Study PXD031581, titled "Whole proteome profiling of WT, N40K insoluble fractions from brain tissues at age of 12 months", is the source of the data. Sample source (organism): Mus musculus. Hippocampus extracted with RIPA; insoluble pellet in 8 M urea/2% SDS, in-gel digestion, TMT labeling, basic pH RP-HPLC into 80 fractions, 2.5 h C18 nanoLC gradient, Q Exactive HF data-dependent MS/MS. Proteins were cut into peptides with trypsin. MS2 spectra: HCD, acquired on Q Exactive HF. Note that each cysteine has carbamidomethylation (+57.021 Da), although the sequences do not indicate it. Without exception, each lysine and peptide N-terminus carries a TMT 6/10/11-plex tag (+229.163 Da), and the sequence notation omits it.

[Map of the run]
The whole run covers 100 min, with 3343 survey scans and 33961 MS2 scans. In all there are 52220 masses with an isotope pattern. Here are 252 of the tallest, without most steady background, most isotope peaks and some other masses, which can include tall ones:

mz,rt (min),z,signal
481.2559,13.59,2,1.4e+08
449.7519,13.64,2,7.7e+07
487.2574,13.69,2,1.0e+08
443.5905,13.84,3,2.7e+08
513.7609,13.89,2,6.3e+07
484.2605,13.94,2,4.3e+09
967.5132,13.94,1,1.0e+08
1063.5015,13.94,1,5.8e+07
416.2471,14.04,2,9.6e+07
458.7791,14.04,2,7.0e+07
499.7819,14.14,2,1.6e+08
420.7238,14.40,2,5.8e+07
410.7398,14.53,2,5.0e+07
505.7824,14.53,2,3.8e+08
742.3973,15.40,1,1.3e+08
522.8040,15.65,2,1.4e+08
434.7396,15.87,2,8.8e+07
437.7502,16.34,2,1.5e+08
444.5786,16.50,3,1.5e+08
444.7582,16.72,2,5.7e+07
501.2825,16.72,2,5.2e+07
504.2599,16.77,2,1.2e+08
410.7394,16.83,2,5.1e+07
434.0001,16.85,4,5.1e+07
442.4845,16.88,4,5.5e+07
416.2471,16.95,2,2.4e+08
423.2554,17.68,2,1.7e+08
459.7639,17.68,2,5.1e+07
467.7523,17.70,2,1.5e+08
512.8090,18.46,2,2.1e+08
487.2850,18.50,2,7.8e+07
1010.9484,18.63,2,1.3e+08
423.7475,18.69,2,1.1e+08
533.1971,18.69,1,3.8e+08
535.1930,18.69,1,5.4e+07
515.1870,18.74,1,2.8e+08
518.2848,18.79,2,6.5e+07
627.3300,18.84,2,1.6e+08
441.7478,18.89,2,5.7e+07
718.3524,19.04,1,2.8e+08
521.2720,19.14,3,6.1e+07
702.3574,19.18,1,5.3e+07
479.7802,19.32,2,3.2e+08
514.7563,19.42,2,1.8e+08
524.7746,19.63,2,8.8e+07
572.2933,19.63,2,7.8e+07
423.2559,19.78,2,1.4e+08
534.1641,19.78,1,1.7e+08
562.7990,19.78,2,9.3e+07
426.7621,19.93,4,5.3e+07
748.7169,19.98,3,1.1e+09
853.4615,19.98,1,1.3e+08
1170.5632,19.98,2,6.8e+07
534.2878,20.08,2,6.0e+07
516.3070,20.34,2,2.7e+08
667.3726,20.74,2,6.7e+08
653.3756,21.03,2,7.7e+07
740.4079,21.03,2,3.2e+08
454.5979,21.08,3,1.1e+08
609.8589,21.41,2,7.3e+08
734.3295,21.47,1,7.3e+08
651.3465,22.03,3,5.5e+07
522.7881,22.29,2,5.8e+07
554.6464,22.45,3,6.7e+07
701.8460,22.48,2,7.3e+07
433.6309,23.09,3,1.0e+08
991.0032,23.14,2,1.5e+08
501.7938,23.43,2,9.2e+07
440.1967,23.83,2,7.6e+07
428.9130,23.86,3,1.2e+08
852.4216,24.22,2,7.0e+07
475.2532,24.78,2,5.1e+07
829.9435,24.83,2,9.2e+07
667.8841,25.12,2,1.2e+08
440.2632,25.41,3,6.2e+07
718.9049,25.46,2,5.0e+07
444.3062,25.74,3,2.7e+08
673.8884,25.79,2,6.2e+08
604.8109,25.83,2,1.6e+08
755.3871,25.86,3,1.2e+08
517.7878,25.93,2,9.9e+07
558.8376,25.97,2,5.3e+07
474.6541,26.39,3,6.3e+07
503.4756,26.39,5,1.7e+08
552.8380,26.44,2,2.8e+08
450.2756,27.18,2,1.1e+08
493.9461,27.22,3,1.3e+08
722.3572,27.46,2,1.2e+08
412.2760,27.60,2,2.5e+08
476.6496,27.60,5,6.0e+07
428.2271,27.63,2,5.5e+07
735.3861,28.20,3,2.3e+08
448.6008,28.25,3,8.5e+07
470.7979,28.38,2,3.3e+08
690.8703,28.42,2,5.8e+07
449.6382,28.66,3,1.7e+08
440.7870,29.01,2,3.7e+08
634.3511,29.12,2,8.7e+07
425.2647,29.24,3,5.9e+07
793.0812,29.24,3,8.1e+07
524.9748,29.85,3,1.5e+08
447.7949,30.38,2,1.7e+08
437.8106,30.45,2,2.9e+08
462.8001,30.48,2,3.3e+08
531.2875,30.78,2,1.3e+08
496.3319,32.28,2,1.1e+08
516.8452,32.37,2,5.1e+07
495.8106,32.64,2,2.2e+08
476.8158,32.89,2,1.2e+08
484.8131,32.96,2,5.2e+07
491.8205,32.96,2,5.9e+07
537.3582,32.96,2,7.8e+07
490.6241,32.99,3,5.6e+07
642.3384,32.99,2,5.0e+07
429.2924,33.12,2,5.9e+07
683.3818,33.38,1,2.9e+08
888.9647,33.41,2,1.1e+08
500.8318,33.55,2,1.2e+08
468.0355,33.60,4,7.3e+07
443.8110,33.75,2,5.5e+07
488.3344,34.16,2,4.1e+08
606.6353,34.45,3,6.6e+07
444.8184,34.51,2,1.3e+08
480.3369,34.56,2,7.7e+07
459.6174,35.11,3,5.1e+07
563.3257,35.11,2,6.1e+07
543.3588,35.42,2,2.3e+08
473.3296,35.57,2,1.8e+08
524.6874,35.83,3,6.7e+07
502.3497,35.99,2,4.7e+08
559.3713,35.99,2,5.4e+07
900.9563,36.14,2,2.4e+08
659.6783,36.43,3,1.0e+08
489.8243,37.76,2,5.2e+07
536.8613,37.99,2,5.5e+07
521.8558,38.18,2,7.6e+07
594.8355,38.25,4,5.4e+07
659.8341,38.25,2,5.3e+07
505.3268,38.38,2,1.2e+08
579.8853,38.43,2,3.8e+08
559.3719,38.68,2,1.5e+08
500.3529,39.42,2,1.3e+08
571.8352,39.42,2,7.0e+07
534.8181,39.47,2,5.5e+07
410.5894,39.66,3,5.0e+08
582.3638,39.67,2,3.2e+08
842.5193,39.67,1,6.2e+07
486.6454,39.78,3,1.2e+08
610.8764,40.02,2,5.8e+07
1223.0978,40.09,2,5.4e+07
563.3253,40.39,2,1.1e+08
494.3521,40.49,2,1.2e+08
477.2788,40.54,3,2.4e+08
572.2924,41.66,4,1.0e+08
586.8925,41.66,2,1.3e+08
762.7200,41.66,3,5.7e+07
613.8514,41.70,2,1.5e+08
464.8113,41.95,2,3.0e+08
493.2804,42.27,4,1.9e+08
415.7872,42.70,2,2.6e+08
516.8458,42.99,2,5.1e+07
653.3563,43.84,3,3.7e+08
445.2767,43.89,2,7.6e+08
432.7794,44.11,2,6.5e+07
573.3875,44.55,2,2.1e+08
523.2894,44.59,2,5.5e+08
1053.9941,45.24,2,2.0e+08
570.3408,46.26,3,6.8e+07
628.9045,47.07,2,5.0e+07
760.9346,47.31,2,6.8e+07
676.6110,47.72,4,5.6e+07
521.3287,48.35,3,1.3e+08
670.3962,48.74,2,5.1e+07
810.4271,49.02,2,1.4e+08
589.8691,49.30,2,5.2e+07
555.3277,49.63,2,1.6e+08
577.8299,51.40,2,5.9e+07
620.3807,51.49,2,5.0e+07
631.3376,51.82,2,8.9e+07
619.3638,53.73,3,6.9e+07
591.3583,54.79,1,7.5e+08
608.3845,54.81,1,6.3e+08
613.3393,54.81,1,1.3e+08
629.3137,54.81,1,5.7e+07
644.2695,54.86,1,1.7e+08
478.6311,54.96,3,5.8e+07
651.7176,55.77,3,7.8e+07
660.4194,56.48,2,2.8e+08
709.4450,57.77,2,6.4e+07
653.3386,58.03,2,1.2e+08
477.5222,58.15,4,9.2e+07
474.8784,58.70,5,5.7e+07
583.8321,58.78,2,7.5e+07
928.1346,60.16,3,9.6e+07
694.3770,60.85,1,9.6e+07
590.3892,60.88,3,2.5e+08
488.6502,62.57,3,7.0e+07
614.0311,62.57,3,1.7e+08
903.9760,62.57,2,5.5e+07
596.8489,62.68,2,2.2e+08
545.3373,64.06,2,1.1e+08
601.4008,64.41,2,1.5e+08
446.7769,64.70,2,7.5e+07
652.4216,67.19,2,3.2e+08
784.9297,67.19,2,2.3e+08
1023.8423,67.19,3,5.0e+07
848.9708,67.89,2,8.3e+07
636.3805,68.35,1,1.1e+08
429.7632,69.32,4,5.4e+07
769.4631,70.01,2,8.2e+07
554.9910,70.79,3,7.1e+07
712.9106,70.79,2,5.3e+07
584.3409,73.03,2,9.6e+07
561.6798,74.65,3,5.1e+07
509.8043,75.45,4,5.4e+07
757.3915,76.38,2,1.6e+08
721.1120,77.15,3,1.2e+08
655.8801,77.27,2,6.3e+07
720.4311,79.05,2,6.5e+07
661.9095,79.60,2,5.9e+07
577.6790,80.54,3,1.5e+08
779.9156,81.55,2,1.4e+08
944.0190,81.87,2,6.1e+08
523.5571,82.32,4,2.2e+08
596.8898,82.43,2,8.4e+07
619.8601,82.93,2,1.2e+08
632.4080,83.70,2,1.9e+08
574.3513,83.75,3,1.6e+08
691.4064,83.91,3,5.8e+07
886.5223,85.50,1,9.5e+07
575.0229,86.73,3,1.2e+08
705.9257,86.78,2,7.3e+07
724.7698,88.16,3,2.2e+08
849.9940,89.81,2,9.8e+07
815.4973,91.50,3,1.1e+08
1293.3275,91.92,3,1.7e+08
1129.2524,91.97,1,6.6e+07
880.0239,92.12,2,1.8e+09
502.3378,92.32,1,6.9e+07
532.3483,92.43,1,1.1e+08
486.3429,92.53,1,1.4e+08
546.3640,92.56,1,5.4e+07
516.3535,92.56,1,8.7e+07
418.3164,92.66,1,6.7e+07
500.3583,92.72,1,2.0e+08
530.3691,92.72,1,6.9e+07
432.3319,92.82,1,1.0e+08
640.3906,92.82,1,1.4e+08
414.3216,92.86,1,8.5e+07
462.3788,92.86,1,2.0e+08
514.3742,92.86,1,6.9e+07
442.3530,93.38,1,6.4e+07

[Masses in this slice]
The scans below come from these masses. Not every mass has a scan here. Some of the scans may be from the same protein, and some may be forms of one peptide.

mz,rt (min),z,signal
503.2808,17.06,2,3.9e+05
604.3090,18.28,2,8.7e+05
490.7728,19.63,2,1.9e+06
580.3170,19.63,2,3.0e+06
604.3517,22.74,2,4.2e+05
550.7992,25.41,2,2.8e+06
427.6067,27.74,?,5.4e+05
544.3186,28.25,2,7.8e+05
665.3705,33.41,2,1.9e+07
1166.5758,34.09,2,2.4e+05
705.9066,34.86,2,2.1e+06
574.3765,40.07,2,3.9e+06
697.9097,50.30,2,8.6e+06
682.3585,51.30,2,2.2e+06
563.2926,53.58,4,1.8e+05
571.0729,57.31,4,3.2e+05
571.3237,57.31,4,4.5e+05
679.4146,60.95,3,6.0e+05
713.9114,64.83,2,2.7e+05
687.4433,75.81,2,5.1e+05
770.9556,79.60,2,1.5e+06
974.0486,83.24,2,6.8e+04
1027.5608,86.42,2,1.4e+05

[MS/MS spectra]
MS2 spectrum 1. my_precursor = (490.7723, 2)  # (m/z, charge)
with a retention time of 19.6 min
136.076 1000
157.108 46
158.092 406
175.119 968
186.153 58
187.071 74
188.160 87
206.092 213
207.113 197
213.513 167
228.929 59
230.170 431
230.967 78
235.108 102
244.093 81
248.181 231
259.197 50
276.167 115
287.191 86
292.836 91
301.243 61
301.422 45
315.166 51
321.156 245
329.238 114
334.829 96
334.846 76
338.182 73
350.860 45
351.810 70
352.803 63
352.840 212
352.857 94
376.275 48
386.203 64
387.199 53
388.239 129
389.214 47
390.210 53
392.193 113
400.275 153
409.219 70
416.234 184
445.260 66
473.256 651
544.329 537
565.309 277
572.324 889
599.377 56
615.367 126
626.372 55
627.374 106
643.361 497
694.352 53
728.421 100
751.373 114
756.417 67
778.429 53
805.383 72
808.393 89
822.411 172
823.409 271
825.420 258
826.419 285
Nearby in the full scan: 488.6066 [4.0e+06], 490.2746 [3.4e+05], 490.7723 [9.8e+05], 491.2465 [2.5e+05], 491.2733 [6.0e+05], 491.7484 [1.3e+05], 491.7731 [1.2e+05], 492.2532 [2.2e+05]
Best match: GEGVAYR
ID confidence: secure
Source protein: Myoferlin (Myof, Q69ZN7) (or a close relative)
Identified fragments: 136.076 [imm. Y] | 157.108 [y1-H2O] | 158.092 [y1-NH3] | 175.119 [y1] | 187.071 [internal EG] | 207.113 [internal AY-CO] | 230.170 [tag ion] | 235.108 [internal AY] | 259.197 [a1] | 287.191 [b1] | 321.156 [y2-NH3] | 338.182 [y2] | 388.239 [a2] | 392.193 [y3-NH3] | 409.219 [y3] | 416.234 [b2] | 445.260 [a3] | 473.256 [b3] | 544.329 [a4] | 565.309 [y5] | 572.324 [b4] | 615.367 [a5] | 643.361 [b5] | 694.352 [y6]

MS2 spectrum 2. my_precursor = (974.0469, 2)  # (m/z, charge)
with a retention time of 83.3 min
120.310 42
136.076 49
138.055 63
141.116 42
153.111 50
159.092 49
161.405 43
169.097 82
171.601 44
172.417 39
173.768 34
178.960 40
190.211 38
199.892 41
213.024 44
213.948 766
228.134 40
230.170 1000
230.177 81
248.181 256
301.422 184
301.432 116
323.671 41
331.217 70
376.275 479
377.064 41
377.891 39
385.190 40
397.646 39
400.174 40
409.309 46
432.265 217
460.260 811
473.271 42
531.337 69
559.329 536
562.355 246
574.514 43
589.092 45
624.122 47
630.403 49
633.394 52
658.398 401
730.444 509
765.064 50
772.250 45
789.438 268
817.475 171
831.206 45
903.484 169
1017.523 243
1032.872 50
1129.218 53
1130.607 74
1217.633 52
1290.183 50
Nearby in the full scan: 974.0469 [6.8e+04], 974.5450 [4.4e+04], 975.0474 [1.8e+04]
Best match: TEVVMNNLSPAWK
ID confidence: secure
Source protein: Copine-4 (Cpne4, Q8BLR2)
Identified fragments: 159.092 [imm. W] | 169.097 [internal PA] | 228.134 [internal NL] | 230.170 [tag ion] | 331.217 [b1] | 376.275 [y1] | 432.265 [a2] | 460.260 [b2] | 531.337 [a3] | 559.329 [b3] | 562.355 [y2] | 630.403 [a4] | 633.394 [y3] | 658.398 [b4] | 730.444 [y4] | 789.438 [b5] | 817.475 [y5] | 903.484 [b6] | 1017.523 [b7] | 1130.607 [b8] | 1217.633 [b9]

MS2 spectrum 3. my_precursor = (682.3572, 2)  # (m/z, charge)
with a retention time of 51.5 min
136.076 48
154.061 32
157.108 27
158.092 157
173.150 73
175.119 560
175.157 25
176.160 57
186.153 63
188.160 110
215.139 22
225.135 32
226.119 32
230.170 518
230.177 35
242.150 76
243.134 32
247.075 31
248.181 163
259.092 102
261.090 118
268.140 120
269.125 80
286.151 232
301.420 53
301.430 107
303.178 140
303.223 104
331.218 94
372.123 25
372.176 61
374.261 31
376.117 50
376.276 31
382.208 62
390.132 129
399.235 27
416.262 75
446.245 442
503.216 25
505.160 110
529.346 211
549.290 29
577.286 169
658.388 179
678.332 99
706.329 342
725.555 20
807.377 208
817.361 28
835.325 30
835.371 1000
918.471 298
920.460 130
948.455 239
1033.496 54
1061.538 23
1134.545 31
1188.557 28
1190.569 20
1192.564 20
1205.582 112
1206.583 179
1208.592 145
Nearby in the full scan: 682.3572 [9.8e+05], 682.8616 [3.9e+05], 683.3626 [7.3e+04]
Best match: TDMEEIIQR
ID confidence: secure
Source protein: Polyadenylate-binding protein-interacting protein 1 (Paip1, Q8VE62)
Identified fragments: 157.108 [y1-H2O] | 158.092 [y1-NH3] | 175.119 [y1] | 215.139 [internal EI-CO] | 230.170 [tag ion] | 242.150 [internal IQ] | 243.134 [internal EI] | 247.075 [internal DM] | 259.092 [internal EE] | 261.090 [internal ME] | 286.151 [y2-NH3] | 303.178 [y2] | 303.223 [a1] | 331.218 [b1] | 372.123 [internal MEE-H2O] | 372.176 [internal EEI] | 376.117 [internal DME] | 390.132 [internal MEE] | 399.235 [y3-NH3] | 416.262 [y3] | 446.245 [b2] | 503.216 [internal MEEI] | 505.160 [internal DMEE] | 529.346 [y4] | 549.290 [a3] | 577.286 [b3] | 658.388 [y5] | 678.332 [a4] | 706.329 [b4] | 807.377 [a5] | 817.361 [b5-H2O] | 835.371 [b5] | 918.471 [y7] | 920.460 [a6] | 948.455 [b6] | 1033.496 [y8] | 1061.538 [b7]

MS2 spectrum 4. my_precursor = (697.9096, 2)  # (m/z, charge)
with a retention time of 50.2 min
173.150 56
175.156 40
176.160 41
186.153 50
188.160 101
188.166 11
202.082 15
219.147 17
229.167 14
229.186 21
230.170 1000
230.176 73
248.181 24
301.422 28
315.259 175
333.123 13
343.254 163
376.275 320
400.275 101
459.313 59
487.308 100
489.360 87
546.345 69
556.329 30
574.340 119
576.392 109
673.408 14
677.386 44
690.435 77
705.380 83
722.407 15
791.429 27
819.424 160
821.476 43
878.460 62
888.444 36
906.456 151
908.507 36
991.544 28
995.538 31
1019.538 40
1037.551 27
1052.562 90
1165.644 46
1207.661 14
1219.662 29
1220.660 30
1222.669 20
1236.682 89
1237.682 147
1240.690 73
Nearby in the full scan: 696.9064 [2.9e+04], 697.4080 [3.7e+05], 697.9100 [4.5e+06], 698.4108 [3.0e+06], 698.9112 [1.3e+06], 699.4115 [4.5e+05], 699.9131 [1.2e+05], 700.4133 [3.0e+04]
Best match: LGSSMNSIK
ID confidence: secure
Source protein: ERC protein 2 (Erc2, Q6PH08)
Identified fragments: 202.082 [internal NS] | 230.170 [tag ion] | 315.259 [a1] | 333.123 [internal SMN] | 343.254 [b1] | 376.275 [y1] | 400.275 [b2] | 459.313 [a3] | 487.308 [b3] | 489.360 [y2] | 546.345 [a4] | 556.329 [b4-H2O] | 574.340 [b4] | 576.392 [y3] | 673.408 [y4-NH3] | 677.386 [a5] | 690.435 [y4] | 705.380 [b5] | 791.429 [a6] | 819.424 [b6] | 821.476 [y5] | 878.460 [a7] | 888.444 [b7-H2O] | 906.456 [b7] | 908.507 [y6] | 991.544 [a8] | 995.538 [y7] | 1019.538 [b8] | 1052.562 [y8]

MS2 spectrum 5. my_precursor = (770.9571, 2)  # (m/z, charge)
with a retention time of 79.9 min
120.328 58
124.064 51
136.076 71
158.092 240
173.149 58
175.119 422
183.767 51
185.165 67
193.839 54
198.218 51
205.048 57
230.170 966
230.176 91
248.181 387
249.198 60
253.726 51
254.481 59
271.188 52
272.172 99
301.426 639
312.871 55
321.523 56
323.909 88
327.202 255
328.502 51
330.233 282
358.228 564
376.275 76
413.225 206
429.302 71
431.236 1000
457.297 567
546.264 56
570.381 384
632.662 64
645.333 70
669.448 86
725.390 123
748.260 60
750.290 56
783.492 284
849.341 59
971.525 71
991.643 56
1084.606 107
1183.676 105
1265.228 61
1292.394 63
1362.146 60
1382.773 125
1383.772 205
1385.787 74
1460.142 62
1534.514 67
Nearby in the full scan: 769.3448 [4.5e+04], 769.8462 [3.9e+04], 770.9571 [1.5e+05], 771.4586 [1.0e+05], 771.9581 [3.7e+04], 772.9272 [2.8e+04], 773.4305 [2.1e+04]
Best match: QVIVNLVDQAGR
ID confidence: secure
Source protein: Phosphatidylinositide phosphatase SAC2 (Inpp5f, Q8CDA1)
Identified fragments: 158.092 [y1-NH3] | 175.119 [y1] | 230.170 [tag ion] | 327.202 [internal IVN] | 330.233 [a1] | 358.228 [b1] | 413.225 [y4-H2O] | 429.302 [a2] | 431.236 [y4] | 457.297 [b2] | 546.264 [y5] | 570.381 [b3] | 645.333 [y6] | 669.448 [b4] | 783.492 [b5] | 971.525 [y9] | 1084.606 [y10] | 1183.676 [y11]

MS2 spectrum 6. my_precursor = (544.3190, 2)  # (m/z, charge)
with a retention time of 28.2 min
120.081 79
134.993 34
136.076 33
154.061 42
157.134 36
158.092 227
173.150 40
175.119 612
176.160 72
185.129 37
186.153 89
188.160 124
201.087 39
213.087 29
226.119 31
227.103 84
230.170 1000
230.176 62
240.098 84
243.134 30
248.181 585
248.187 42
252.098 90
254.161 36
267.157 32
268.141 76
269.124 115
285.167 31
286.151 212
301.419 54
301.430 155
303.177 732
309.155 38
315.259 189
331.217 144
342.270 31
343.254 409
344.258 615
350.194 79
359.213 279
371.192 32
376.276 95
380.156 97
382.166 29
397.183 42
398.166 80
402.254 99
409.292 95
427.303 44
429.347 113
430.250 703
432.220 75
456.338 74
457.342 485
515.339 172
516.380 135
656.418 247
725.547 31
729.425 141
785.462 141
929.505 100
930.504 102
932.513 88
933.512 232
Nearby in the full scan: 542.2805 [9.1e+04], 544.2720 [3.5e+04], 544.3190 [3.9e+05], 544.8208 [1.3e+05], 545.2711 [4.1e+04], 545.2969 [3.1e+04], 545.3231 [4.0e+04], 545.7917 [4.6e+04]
Best match: EAIIEQR
ID confidence: uncertain
Next best: EALIEQR [outside chance]
Source protein: Pericentrin (Pcnt, P48725) (or a close relative), if the peptide is right
Identified fragments (top candidate): 158.092 [y1-NH3] | 175.119 [y1] | 230.170 [tag ion] | 285.167 [y2-H2O] | 286.151 [y2-NH3] | 303.177 [y2] | 331.217 [a1] | 359.213 [b1] | 371.192 [internal IEQ] | 402.254 [a2] | 430.250 [b2] | 432.220 [y3] | 515.339 [a3] | 656.418 [b4] | 729.425 [y6] | 785.462 [b5]

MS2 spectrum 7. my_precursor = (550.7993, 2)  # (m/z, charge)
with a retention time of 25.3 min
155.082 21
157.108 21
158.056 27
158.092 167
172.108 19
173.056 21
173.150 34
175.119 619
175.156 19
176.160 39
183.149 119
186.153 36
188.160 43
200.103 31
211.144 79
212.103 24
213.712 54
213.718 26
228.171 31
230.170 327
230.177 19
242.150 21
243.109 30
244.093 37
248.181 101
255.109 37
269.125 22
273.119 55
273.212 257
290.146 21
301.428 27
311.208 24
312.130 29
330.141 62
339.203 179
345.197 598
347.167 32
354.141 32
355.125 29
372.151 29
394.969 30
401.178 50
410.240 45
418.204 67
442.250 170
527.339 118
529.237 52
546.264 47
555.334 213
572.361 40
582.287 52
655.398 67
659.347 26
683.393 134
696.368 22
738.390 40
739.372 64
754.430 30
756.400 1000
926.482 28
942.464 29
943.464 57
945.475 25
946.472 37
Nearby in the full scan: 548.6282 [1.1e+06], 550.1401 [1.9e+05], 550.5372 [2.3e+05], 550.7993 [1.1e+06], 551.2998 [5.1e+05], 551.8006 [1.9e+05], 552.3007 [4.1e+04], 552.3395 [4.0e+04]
Best match: DPLQAGDR
ID confidence: secure
Source protein: Adhesion G protein-coupled receptor L1 (Adgrl1, Q80TR1)
Identified fragments: 157.108 [y1-H2O] | 158.092 [y1-NH3] | 172.108 [internal QA-CO] | 173.056 [internal GD] | 175.119 [y1] | 183.149 [internal PL-CO] | 200.103 [internal QA] | 211.144 [internal PL] | 230.170 [tag ion] | 242.150 [internal LQ] | 244.093 [internal AGD] | 273.119 [y2-NH3] | 290.146 [y2] | 330.141 [y3-NH3] | 339.203 [internal PLQ] | 345.197 [b1] | 347.167 [y3] | 372.151 [internal QAGD] | 401.178 [y4-NH3] | 410.240 [internal PLQA] | 418.204 [y4] | 442.250 [b2] | 527.339 [a3] | 529.237 [y5-NH3] | 546.264 [y5] | 555.334 [b3] | 582.287 [internal PLQAGD] | 655.398 [a4] | 659.347 [y6] | 683.393 [b4] | 738.390 [y7-H2O] | 739.372 [y7-NH3] | 754.430 [b5] | 756.400 [y7] | 926.482 [b7]

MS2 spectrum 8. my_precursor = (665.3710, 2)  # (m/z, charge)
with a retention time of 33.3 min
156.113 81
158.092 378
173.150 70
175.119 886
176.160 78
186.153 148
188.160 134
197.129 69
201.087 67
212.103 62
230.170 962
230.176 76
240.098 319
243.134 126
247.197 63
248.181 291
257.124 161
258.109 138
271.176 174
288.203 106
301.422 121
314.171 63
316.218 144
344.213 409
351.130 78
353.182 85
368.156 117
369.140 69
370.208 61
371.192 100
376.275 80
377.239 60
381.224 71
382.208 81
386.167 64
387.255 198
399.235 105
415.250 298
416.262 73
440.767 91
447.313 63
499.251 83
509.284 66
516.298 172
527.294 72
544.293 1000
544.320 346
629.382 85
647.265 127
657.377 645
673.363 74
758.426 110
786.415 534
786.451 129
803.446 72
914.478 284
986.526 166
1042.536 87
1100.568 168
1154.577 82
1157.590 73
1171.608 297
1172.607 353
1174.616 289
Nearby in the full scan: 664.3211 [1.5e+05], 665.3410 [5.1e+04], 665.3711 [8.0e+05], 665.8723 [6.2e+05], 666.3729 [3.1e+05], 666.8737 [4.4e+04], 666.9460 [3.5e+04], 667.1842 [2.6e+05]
Best match: NAELEQQLR
ID confidence: secure
Source protein: Homer protein homolog 3 (Homer3, Q99JP6)
Identified fragments: 158.092 [y1-NH3] | 175.119 [y1] | 201.087 [internal AE] | 230.170 [tag ion] | 240.098 [internal EQ-H2O] | 243.134 [internal EL] | 257.124 [internal QQ] | 258.109 [internal EQ] | 271.176 [y2-NH3] | 288.203 [y2] | 314.171 [internal AEL] | 316.218 [a1] | 344.213 [b1] | 353.182 [internal LEQ-H2O] | 368.156 [internal EQQ-H2O] | 370.208 [internal QQL] | 371.192 [internal LEQ] | 386.167 [internal EQQ] | 387.255 [a2] | 399.235 [y3-NH3] | 415.250 [b2] | 416.262 [y3] | 499.251 [internal LEQQ] | 516.298 [a3] | 527.294 [y4-NH3] | 544.293 [b3] | 544.320 [y4] | 629.382 [a4] | 657.377 [b4] | 673.363 [y5] | 758.426 [a5] | 786.415 [b5] | 786.451 [y6] | 914.478 [b6] | 986.526 [y8] | 1042.536 [b7]

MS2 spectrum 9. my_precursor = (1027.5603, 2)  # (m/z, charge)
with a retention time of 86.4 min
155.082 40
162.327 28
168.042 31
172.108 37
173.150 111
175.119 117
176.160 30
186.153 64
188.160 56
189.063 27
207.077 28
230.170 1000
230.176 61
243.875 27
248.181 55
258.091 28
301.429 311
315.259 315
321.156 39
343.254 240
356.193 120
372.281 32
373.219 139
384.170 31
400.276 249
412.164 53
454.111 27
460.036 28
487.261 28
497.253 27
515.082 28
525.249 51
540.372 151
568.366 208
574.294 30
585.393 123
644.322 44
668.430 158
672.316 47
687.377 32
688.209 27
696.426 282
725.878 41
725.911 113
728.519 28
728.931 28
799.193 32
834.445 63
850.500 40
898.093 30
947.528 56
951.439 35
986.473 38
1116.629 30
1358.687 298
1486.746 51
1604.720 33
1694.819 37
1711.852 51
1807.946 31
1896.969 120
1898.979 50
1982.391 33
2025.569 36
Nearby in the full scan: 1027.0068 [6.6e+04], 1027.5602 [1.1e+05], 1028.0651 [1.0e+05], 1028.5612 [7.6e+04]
Best match: LGPAQPGPCLFLSNPTR
ID confidence: secure
Source protein: C-Jun-amino-terminal kinase-interacting protein 2 (Mapk8ip2, Q9ERE9)
Identified fragments: 155.082 [internal GP] | 175.119 [y1] | 230.170 [tag ion] | 258.091 [internal PC] | 315.259 [a1] | 343.254 [b1] | 356.193 [y3-NH3] | 372.281 [a2] | 373.219 [y3] | 400.276 [b2] | 412.164 [internal PGPC] | 487.261 [y4] | 525.249 [internal PGPCL] | 540.372 [a4] | 568.366 [b4] | 574.294 [y5] | 668.430 [a5] | 672.316 [internal PGPCLF] | 687.377 [y6] | 696.426 [b5] | 834.445 [y7] | 850.500 [b7] | 947.528 [y8] | 1358.687 [y12] | 1486.746 [y13] | 1694.819 [y16-NH3] | 1711.852 [y16]

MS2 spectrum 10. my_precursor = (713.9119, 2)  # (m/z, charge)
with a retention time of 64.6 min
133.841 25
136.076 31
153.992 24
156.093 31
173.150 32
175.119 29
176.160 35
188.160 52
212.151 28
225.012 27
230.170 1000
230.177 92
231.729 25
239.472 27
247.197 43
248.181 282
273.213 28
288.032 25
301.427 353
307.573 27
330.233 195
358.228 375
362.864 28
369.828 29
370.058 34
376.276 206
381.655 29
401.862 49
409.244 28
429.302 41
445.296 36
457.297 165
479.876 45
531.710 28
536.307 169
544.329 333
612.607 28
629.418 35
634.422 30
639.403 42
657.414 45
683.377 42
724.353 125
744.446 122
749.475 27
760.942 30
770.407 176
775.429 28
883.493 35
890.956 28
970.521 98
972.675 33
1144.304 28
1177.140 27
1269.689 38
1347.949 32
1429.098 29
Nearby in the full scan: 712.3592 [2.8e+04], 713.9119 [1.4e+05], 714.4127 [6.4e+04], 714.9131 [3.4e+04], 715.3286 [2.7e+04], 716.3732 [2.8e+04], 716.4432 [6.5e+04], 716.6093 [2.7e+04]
Best match: QVSISFCK
ID confidence: secure
Source protein: 60S ribosomal export protein NMD3 (Nmd3, Q99L48)
Identified fragments: 230.170 [tag ion] | 330.233 [a1] | 358.228 [b1] | 376.276 [y1] | 429.302 [a2] | 457.297 [b2] | 536.307 [y2] | 544.329 [b3] | 629.418 [a4] | 639.403 [b4-H2O] | 657.414 [b4] | 683.377 [y3] | 744.446 [b5] | 770.407 [y4] | 883.493 [y5] | 970.521 [y6]

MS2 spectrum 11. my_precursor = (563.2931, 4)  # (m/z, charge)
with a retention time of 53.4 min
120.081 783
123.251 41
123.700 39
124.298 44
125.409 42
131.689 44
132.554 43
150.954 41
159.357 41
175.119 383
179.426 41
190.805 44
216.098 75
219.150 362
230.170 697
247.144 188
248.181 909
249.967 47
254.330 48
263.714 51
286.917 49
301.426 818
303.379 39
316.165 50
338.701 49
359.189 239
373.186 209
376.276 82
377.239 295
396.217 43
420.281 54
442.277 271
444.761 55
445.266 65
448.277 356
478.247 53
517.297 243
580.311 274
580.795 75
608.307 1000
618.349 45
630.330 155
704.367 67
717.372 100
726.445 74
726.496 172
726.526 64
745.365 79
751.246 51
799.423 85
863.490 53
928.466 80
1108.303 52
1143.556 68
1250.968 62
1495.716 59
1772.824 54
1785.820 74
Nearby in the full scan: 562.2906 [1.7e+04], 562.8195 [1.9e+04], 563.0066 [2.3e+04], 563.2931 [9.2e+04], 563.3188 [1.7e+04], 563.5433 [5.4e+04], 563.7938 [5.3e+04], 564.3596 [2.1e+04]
Best match: FACHVFVSQESMRPVAR
ID confidence: secure
Source protein: C-Jun-amino-terminal kinase-interacting protein 2 (Mapk8ip2, Q9ERE9)
Identified fragments: 120.081 [imm. F] | 175.119 [y1] | 216.098 [internal SQ] | 219.150 [internal VF-CO] | 230.170 [tag ion] | 247.144 [internal VF] | 373.186 [b4 2+] | 377.239 [b1] | 420.281 [a2] | 442.277 [y4] | 448.277 [b2] | 580.311 [a3] | 580.795 [y10 2+] | 608.307 [b3] | 630.330 [y11 2+] | 717.372 [a4] | 745.365 [b4] | 799.423 [y7-NH3] | 928.466 [y8-NH3] | 1143.556 [y10-NH3]

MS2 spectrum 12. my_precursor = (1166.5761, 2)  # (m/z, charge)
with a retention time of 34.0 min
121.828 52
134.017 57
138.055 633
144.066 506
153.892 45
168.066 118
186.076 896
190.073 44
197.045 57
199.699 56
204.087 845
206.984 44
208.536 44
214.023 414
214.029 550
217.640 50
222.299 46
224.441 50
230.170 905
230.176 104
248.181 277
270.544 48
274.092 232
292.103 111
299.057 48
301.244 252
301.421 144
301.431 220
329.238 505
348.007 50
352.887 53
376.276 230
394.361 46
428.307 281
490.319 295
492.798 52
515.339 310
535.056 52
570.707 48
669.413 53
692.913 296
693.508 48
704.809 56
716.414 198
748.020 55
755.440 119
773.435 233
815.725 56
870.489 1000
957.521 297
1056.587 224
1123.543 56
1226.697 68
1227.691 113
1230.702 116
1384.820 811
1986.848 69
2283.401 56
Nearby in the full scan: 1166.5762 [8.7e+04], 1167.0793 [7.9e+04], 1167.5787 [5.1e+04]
Best match: VVS[+947.3230]PGPENK
ID confidence: probable
Source protein: Protein shisa-6 (Shisa6, Q3UH99)
Identified fragments: 138.055 [ox HexNAc fragment] | 144.066 [ox HexNAc fragment] | 168.066 [ox HexNAc-2H2O] | 186.076 [ox HexNAc-H2O] | 204.087 [ox HexNAc] | 230.170 [tag ion] | 274.092 [ox NeuAc-H2O] | 292.103 [ox NeuAc] | 301.244 [a1] | 329.238 [b1] | 376.276 [y1] | 428.307 [b2] | 490.319 [y2] | 515.339 [b3] | 669.413 [b5] | 692.913 [Y0 2+] | 716.414 [y4] | 773.435 [y5] | 870.489 [y6] | 957.521 [y7] | 1056.587 [y8] | 1384.820 [Y0]

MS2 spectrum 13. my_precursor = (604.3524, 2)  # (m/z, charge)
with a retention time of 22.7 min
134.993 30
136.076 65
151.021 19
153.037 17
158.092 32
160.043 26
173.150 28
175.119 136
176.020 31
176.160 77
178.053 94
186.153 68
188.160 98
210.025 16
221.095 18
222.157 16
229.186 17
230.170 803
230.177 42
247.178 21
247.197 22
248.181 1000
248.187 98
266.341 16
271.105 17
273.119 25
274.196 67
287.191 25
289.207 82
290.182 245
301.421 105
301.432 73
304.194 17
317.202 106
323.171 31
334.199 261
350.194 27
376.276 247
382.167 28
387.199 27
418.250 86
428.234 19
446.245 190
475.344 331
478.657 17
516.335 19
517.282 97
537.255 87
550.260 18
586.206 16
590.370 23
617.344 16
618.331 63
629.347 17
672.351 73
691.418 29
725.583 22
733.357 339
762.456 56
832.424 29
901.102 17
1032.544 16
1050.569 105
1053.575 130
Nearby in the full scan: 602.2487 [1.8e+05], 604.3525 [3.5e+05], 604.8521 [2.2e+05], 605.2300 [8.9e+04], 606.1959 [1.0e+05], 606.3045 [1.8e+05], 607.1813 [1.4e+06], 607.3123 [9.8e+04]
Best match: SEATDVK
ID confidence: secure
Source protein: Myoferlin (Myof, Q69ZN7)
Identified fragments: 230.170 [tag ion] | 289.207 [a1] | 317.202 [b1] | 376.276 [y1] | 418.250 [a2] | 428.234 [b2-H2O] | 446.245 [b2] | 475.344 [y2] | 517.282 [b3] | 590.370 [y3] | 618.331 [b4] | 691.418 [y4] | 733.357 [b5] | 762.456 [y5] | 832.424 [b6]

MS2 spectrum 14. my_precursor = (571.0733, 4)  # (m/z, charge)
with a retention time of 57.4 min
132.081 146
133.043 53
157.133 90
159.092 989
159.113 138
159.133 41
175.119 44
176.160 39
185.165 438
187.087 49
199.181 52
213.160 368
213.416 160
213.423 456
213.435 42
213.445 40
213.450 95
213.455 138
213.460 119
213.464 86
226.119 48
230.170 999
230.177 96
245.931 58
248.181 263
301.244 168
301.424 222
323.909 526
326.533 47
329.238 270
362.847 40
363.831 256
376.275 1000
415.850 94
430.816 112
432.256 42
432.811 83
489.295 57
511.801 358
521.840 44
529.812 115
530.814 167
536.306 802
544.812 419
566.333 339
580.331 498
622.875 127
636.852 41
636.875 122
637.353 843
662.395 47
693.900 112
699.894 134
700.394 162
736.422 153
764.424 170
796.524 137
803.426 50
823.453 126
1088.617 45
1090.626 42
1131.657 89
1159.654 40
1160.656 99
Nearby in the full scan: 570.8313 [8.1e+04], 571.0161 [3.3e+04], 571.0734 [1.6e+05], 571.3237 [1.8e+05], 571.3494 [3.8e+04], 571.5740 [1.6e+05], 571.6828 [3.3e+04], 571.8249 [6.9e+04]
Best match: VHGRPSPQAIWSVTCK
ID confidence: secure
Source protein: Tectonin beta-propeller repeat-containing protein 1 (Tecpr1, Q80VP0)
Identified fragments: 133.043 [imm. C(cam)] | 159.092 [imm. W] | 226.119 [internal PQ] | 230.170 [tag ion] | 301.244 [a1] | 329.238 [b1] | 376.275 [y1] | 432.256 [b6 2+] | 536.306 [y2] | 544.812 [b8 2+] | 580.331 [b9 2+] | 636.875 [b10 2+] | 637.353 [y3] | 662.395 [b4-NH3] | 736.422 [y4] | 764.424 [b12-H2O 2+] | 823.453 [y5] | 1088.617 [b8] | 1131.657 [a9] | 1159.654 [b9]

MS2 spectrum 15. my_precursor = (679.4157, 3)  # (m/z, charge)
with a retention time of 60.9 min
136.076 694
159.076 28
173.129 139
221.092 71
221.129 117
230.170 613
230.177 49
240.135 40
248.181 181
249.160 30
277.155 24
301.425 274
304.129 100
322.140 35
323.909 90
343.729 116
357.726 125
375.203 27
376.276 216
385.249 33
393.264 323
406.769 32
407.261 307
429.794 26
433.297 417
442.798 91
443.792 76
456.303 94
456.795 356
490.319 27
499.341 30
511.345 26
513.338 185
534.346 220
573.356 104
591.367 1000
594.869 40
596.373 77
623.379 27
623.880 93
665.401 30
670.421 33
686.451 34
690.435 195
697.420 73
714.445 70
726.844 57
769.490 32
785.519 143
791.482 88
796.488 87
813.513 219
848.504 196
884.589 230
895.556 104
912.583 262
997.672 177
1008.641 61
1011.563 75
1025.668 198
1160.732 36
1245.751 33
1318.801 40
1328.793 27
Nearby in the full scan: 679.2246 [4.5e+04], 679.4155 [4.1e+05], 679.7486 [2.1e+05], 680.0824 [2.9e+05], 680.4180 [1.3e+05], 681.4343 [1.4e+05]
Best match: RVQTVVLYGTVGTGK
ID confidence: secure
Source protein: NLR family member X1 (Nlrx1, Q3TL44)
Identified fragments: 136.076 [imm. Y] | 159.076 [internal GT] | 221.092 [internal YG] | 230.170 [tag ion] | 249.160 [internal LY-CO] | 277.155 [internal LY] | 304.129 [internal YGT-H2O] | 322.140 [internal YGT] | 357.726 [b4 2+] | 376.276 [y1] | 407.261 [b5 2+] | 433.297 [y2] | 456.795 [b6 2+] | 513.338 [b7 2+] | 534.346 [y3] | 573.356 [y4-H2O] | 591.367 [y4] | 594.869 [b8 2+] | 596.373 [b3-NH3] | 623.379 [b9 2+] | 686.451 [a4] | 690.435 [y5] | 697.420 [b4-NH3] | 714.445 [b4] | 785.519 [a5] | 791.482 [y6] | 796.488 [b5-NH3] | 813.513 [b5] | 848.504 [y7] | 884.589 [a6] | 895.556 [b6-NH3] | 912.583 [b6] | 997.672 [a7] | 1008.641 [b7-NH3] | 1011.563 [y8] | 1025.668 [b7] | 1245.751 [b9] | 1328.793 [b10-H2O]

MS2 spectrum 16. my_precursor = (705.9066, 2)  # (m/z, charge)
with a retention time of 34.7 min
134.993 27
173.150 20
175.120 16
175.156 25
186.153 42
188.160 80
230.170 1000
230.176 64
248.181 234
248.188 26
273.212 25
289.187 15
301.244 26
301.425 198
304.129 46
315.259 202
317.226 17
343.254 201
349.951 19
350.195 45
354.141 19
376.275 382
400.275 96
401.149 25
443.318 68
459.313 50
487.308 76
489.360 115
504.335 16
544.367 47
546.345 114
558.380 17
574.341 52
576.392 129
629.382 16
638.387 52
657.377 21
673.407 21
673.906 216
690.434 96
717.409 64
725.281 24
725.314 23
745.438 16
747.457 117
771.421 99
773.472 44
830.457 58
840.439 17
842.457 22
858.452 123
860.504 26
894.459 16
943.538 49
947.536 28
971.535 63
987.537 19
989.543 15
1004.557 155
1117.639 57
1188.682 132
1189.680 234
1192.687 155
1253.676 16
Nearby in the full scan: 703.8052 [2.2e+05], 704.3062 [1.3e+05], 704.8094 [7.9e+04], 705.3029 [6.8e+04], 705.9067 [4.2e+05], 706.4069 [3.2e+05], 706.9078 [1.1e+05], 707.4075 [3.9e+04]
Relative to scan 4, the neutral mass is about 15.99 Da heavier. Recurring here: that scan's b1, b2, b3, b4, y1, y2, y3 and y4.
Best match: LGSSM[+15.9949]NSIK
ID confidence: secure
Source protein: ERC protein 2 (Erc2, Q6PH08)
Identified fragments: 230.170 [tag ion] | 315.259 [a1] | 343.254 [b1] | 376.275 [y1] | 400.275 [b2] | 459.313 [a3] | 487.308 [b3] | 489.360 [y2] | 546.345 [a4] | 558.380 [y3-H2O] | 574.341 [b4] | 576.392 [y3] | 657.377 [b5-CH4SO] | 673.407 [y4-NH3] | 673.906 [prec-CH4SO 2+] | 690.434 [y4] | 771.421 [b6-CH4SO] | 773.472 [y5-CH4SO] | 858.452 [b7-CH4SO] | 860.504 [y6-CH4SO] | 947.536 [y7-CH4SO] | 971.535 [b8-CH4SO] | 1004.557 [y8-CH4SO]

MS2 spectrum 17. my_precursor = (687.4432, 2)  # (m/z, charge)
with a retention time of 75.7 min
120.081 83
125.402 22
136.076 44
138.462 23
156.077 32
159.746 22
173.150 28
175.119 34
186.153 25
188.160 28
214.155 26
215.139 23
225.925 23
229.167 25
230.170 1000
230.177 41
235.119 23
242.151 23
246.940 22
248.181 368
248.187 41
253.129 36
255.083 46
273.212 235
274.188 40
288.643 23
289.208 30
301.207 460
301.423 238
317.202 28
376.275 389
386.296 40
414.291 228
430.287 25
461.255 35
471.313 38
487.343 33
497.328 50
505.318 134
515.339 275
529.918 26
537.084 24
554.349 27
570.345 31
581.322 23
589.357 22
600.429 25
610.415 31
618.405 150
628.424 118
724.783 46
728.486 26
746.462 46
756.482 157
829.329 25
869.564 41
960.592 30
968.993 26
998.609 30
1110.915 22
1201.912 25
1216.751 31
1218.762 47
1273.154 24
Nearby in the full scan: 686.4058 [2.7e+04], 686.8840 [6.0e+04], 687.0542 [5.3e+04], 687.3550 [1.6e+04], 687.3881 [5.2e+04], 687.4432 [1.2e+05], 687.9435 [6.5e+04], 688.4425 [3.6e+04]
Best match: ALTLQLEK
ID confidence: secure
Source protein: Coiled-coil domain-containing protein 39 (Ccdc39, Q9D5Y1)
Identified fragments: 214.155 [internal LQ-CO] | 215.139 [internal LT] | 230.170 [tag ion] | 242.151 [internal LQ] | 273.212 [a1] | 301.207 [b1] | 376.275 [y1] | 386.296 [a2] | 414.291 [b2] | 487.343 [a3] | 497.328 [b3-H2O] | 505.318 [y2] | 515.339 [b3] | 600.429 [a4] | 610.415 [b4-H2O] | 618.405 [y3] | 628.424 [b4] | 728.486 [a5] | 746.462 [y4] | 756.482 [b5] | 869.564 [b6] | 960.592 [y6] | 998.609 [b7]

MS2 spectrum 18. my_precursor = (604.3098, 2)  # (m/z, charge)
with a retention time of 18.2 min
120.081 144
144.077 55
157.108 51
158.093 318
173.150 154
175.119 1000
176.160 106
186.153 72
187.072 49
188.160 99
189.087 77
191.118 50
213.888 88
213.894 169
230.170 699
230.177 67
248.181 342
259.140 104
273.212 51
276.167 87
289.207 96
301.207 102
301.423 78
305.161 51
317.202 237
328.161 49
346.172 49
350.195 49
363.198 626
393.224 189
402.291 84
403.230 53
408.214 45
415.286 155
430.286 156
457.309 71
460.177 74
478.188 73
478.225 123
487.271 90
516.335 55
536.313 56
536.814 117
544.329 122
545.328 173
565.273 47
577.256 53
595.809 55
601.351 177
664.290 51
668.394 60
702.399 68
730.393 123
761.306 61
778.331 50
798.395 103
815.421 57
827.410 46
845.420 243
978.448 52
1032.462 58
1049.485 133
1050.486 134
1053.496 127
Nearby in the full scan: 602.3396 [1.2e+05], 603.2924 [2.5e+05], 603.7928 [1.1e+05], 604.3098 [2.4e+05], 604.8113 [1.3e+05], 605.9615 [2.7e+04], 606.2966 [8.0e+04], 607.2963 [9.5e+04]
Best match: SLNGEDSTR
ID confidence: secure
Source protein: E3 ubiquitin-protein ligase RNF115 (Rnf115, Q9D0C1)
Identified fragments: 157.108 [y1-H2O] | 158.093 [y1-NH3] | 175.119 [y1] | 187.072 [internal GE] | 189.087 [internal ST] | 230.170 [tag ion] | 259.140 [y2-NH3] | 276.167 [y2] | 289.207 [a1] | 317.202 [b1] | 346.172 [y3-NH3] | 363.198 [y3] | 402.291 [a2] | 430.286 [b2] | 478.225 [y4] | 516.335 [a3] | 544.329 [b3] | 601.351 [b4] | 664.290 [y6] | 702.399 [a5] | 730.393 [b5] | 761.306 [y7-NH3] | 778.331 [y7] | 827.410 [b6-H2O] | 845.420 [b6]

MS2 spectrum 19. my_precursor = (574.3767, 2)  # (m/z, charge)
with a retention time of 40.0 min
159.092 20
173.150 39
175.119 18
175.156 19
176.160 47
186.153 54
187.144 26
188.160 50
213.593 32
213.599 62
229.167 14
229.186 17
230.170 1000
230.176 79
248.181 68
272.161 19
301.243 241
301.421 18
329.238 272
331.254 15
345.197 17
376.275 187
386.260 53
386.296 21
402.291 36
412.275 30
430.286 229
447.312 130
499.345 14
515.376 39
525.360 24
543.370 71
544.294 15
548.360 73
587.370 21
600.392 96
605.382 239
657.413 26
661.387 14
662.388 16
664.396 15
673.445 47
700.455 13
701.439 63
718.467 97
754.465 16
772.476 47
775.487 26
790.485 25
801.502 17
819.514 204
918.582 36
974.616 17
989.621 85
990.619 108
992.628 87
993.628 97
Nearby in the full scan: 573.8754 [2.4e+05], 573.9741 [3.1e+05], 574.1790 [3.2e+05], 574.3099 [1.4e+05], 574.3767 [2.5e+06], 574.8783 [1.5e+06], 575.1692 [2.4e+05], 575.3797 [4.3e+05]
Best match: VTLGTAK
ID confidence: secure
Source protein: Stonin-2 (Ston2, Q8BZ60)
Identified fragments: 230.170 [tag ion] | 272.161 [internal TLG] | 301.243 [a1] | 329.238 [b1] | 376.275 [y1] | 402.291 [a2] | 412.275 [b2-H2O] | 430.286 [b2] | 447.312 [y2] | 515.376 [a3] | 525.360 [b3-H2O] | 543.370 [b3] | 548.360 [y3] | 587.370 [y4-H2O] | 600.392 [b4] | 605.382 [y4] | 673.445 [a5] | 700.455 [y5-H2O] | 701.439 [b5] | 718.467 [y5] | 754.465 [b6-H2O] | 772.476 [b6] | 801.502 [y6-H2O] | 819.514 [y6]

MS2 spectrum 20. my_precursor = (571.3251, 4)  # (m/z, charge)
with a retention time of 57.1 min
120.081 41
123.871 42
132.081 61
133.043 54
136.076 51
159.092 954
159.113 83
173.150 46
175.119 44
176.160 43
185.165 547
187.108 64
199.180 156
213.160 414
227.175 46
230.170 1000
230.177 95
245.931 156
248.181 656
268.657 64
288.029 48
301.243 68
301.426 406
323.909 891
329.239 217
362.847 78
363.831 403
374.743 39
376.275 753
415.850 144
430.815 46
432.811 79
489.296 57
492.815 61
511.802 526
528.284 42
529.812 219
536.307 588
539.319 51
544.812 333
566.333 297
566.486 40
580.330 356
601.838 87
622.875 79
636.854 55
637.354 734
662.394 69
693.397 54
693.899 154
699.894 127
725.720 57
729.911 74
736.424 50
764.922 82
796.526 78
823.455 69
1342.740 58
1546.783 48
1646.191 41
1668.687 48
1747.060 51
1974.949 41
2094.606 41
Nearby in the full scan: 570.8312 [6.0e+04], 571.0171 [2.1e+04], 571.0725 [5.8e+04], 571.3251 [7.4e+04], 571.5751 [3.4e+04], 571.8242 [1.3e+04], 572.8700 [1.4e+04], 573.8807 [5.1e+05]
Best match: VHGRPSPQAIWSVTCK selected as M+1
ID confidence: secure
Source protein: Tectonin beta-propeller repeat-containing protein 1 (Tecpr1, Q80VP0)
Identified fragments: 133.043 [imm. C(cam)] | 159.092 [imm. W] | 230.170 [tag ion] | 268.657 [y2 2+] | 301.243 [a1] | 329.239 [b1] | 376.275 [y1] | 536.307 [y2] | 544.812 [b8 2+] | 580.330 [b9 2+] | 637.354 [y3] | 662.394 [b4-NH3] | 729.911 [b11 2+] | 736.424 [y4] | 764.922 [b12-NH3 2+] | 823.455 [y5]

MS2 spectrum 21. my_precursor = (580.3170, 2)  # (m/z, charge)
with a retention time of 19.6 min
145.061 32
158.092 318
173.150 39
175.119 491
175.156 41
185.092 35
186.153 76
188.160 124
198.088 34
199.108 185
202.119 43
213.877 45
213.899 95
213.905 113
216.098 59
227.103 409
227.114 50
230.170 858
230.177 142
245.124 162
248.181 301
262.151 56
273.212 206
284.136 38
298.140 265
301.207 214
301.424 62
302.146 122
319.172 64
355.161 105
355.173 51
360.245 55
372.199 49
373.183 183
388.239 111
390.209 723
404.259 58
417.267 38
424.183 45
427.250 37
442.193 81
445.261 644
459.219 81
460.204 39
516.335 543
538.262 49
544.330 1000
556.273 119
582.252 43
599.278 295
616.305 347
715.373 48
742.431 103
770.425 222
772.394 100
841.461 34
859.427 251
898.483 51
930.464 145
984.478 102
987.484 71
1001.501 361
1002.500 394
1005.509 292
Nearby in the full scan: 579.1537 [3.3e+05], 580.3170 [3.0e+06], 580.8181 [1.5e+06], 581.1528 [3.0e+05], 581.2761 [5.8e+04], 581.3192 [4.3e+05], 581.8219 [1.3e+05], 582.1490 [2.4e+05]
Best match: ASGVPEAGSR
ID confidence: secure
Source protein: Protein shisa-6 (Shisa6, Q3UH99)
Identified fragments: 145.061 [internal SG] | 158.092 [y1-NH3] | 175.119 [y1] | 198.088 [internal AGS-H2O] | 199.108 [internal PE-CO] | 216.098 [internal AGS] | 227.103 [internal PE] | 230.170 [tag ion] | 245.124 [y2-NH3] | 262.151 [y2] | 273.212 [a1] | 298.140 [internal PEA] | 301.207 [b1] | 302.146 [y3-NH3] | 319.172 [y3] | 355.161 [internal PEAG] | 360.245 [a2] | 372.199 [y4-H2O] | 373.183 [y4-NH3] | 388.239 [b2] | 390.209 [y4] | 417.267 [a3] | 427.250 [b3-H2O] | 442.193 [internal PEAGS] | 445.261 [b3] | 516.335 [a4] | 544.330 [b4] | 599.278 [y6-NH3] | 616.305 [y6] | 715.373 [y7] | 742.431 [a6] | 770.425 [b6] | 772.394 [y8] | 841.461 [b7] | 859.427 [y9] | 898.483 [b8]

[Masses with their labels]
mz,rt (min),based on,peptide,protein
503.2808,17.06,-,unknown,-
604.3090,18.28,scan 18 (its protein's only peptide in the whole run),SLNGEDSTR,Rnf115 (rests on one peptide)
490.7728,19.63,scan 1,GEGVAYR,Myof (or a close relative)
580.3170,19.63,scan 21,ASGVPEAGSR,Shisa6
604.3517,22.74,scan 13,SEATDVK,Myof
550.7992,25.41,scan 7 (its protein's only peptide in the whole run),DPLQAGDR,Adgrl1 (rests on one peptide)
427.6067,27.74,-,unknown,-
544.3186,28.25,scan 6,EAIIEQR (only a guess),"Pcnt (or a close relative), if the peptide is right"
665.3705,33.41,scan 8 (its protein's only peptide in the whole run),NAELEQQLR,Homer3 (rests on one peptide)
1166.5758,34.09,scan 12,VVS[+947.3230]PGPENK,Shisa6
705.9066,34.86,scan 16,LGSSM[+15.9949]NSIK,Erc2
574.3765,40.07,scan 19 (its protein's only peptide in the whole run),VTLGTAK,Ston2 (rests on one peptide)
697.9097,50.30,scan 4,LGSSMNSIK,Erc2
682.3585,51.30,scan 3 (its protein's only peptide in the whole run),TDMEEIIQR,Paip1 (rests on one peptide)
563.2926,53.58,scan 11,FACHVFVSQESMRPVAR,Mapk8ip2
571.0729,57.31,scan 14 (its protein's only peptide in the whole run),VHGRPSPQAIWSVTCK,Tecpr1 (rests on one peptide)
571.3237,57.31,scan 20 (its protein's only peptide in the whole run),VHGRPSPQAIWSVTCK selected as M+1,Tecpr1 (rests on one peptide)
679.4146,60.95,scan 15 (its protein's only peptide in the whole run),RVQTVVLYGTVGTGK,Nlrx1 (rests on one peptide)
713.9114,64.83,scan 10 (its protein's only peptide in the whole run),QVSISFCK,Nmd3 (rests on one peptide)
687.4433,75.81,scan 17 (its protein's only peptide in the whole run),ALTLQLEK,Ccdc39 (rests on one peptide)
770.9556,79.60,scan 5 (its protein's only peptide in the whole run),QVIVNLVDQAGR,Inpp5f (rests on one peptide)
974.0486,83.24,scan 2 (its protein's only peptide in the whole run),TEVVMNNLSPAWK,Cpne4 (rests on one peptide)
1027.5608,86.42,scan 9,LGPAQPGPCLFLSNPTR,Mapk8ip2

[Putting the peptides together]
- Scans 1 and 13: 2 peptides of Myoferlin (Myof, Q69ZN7). These scans cover residues 515-521 and 729-735 of its 2048 residues. 1 of the peptides could also come from a close relative.
- Scans 9 and 11: 2 peptides of C-Jun-amino-terminal kinase-interacting protein 2 (Mapk8ip2, Q9ERE9). These scans cover residues 430-446 and 788-804 of its 830 residues.
- Scans 12 and 21: 2 peptides of Protein shisa-6 (Shisa6, Q3UH99). These scans cover residues 67-76 and 164-172 of its 525 residues.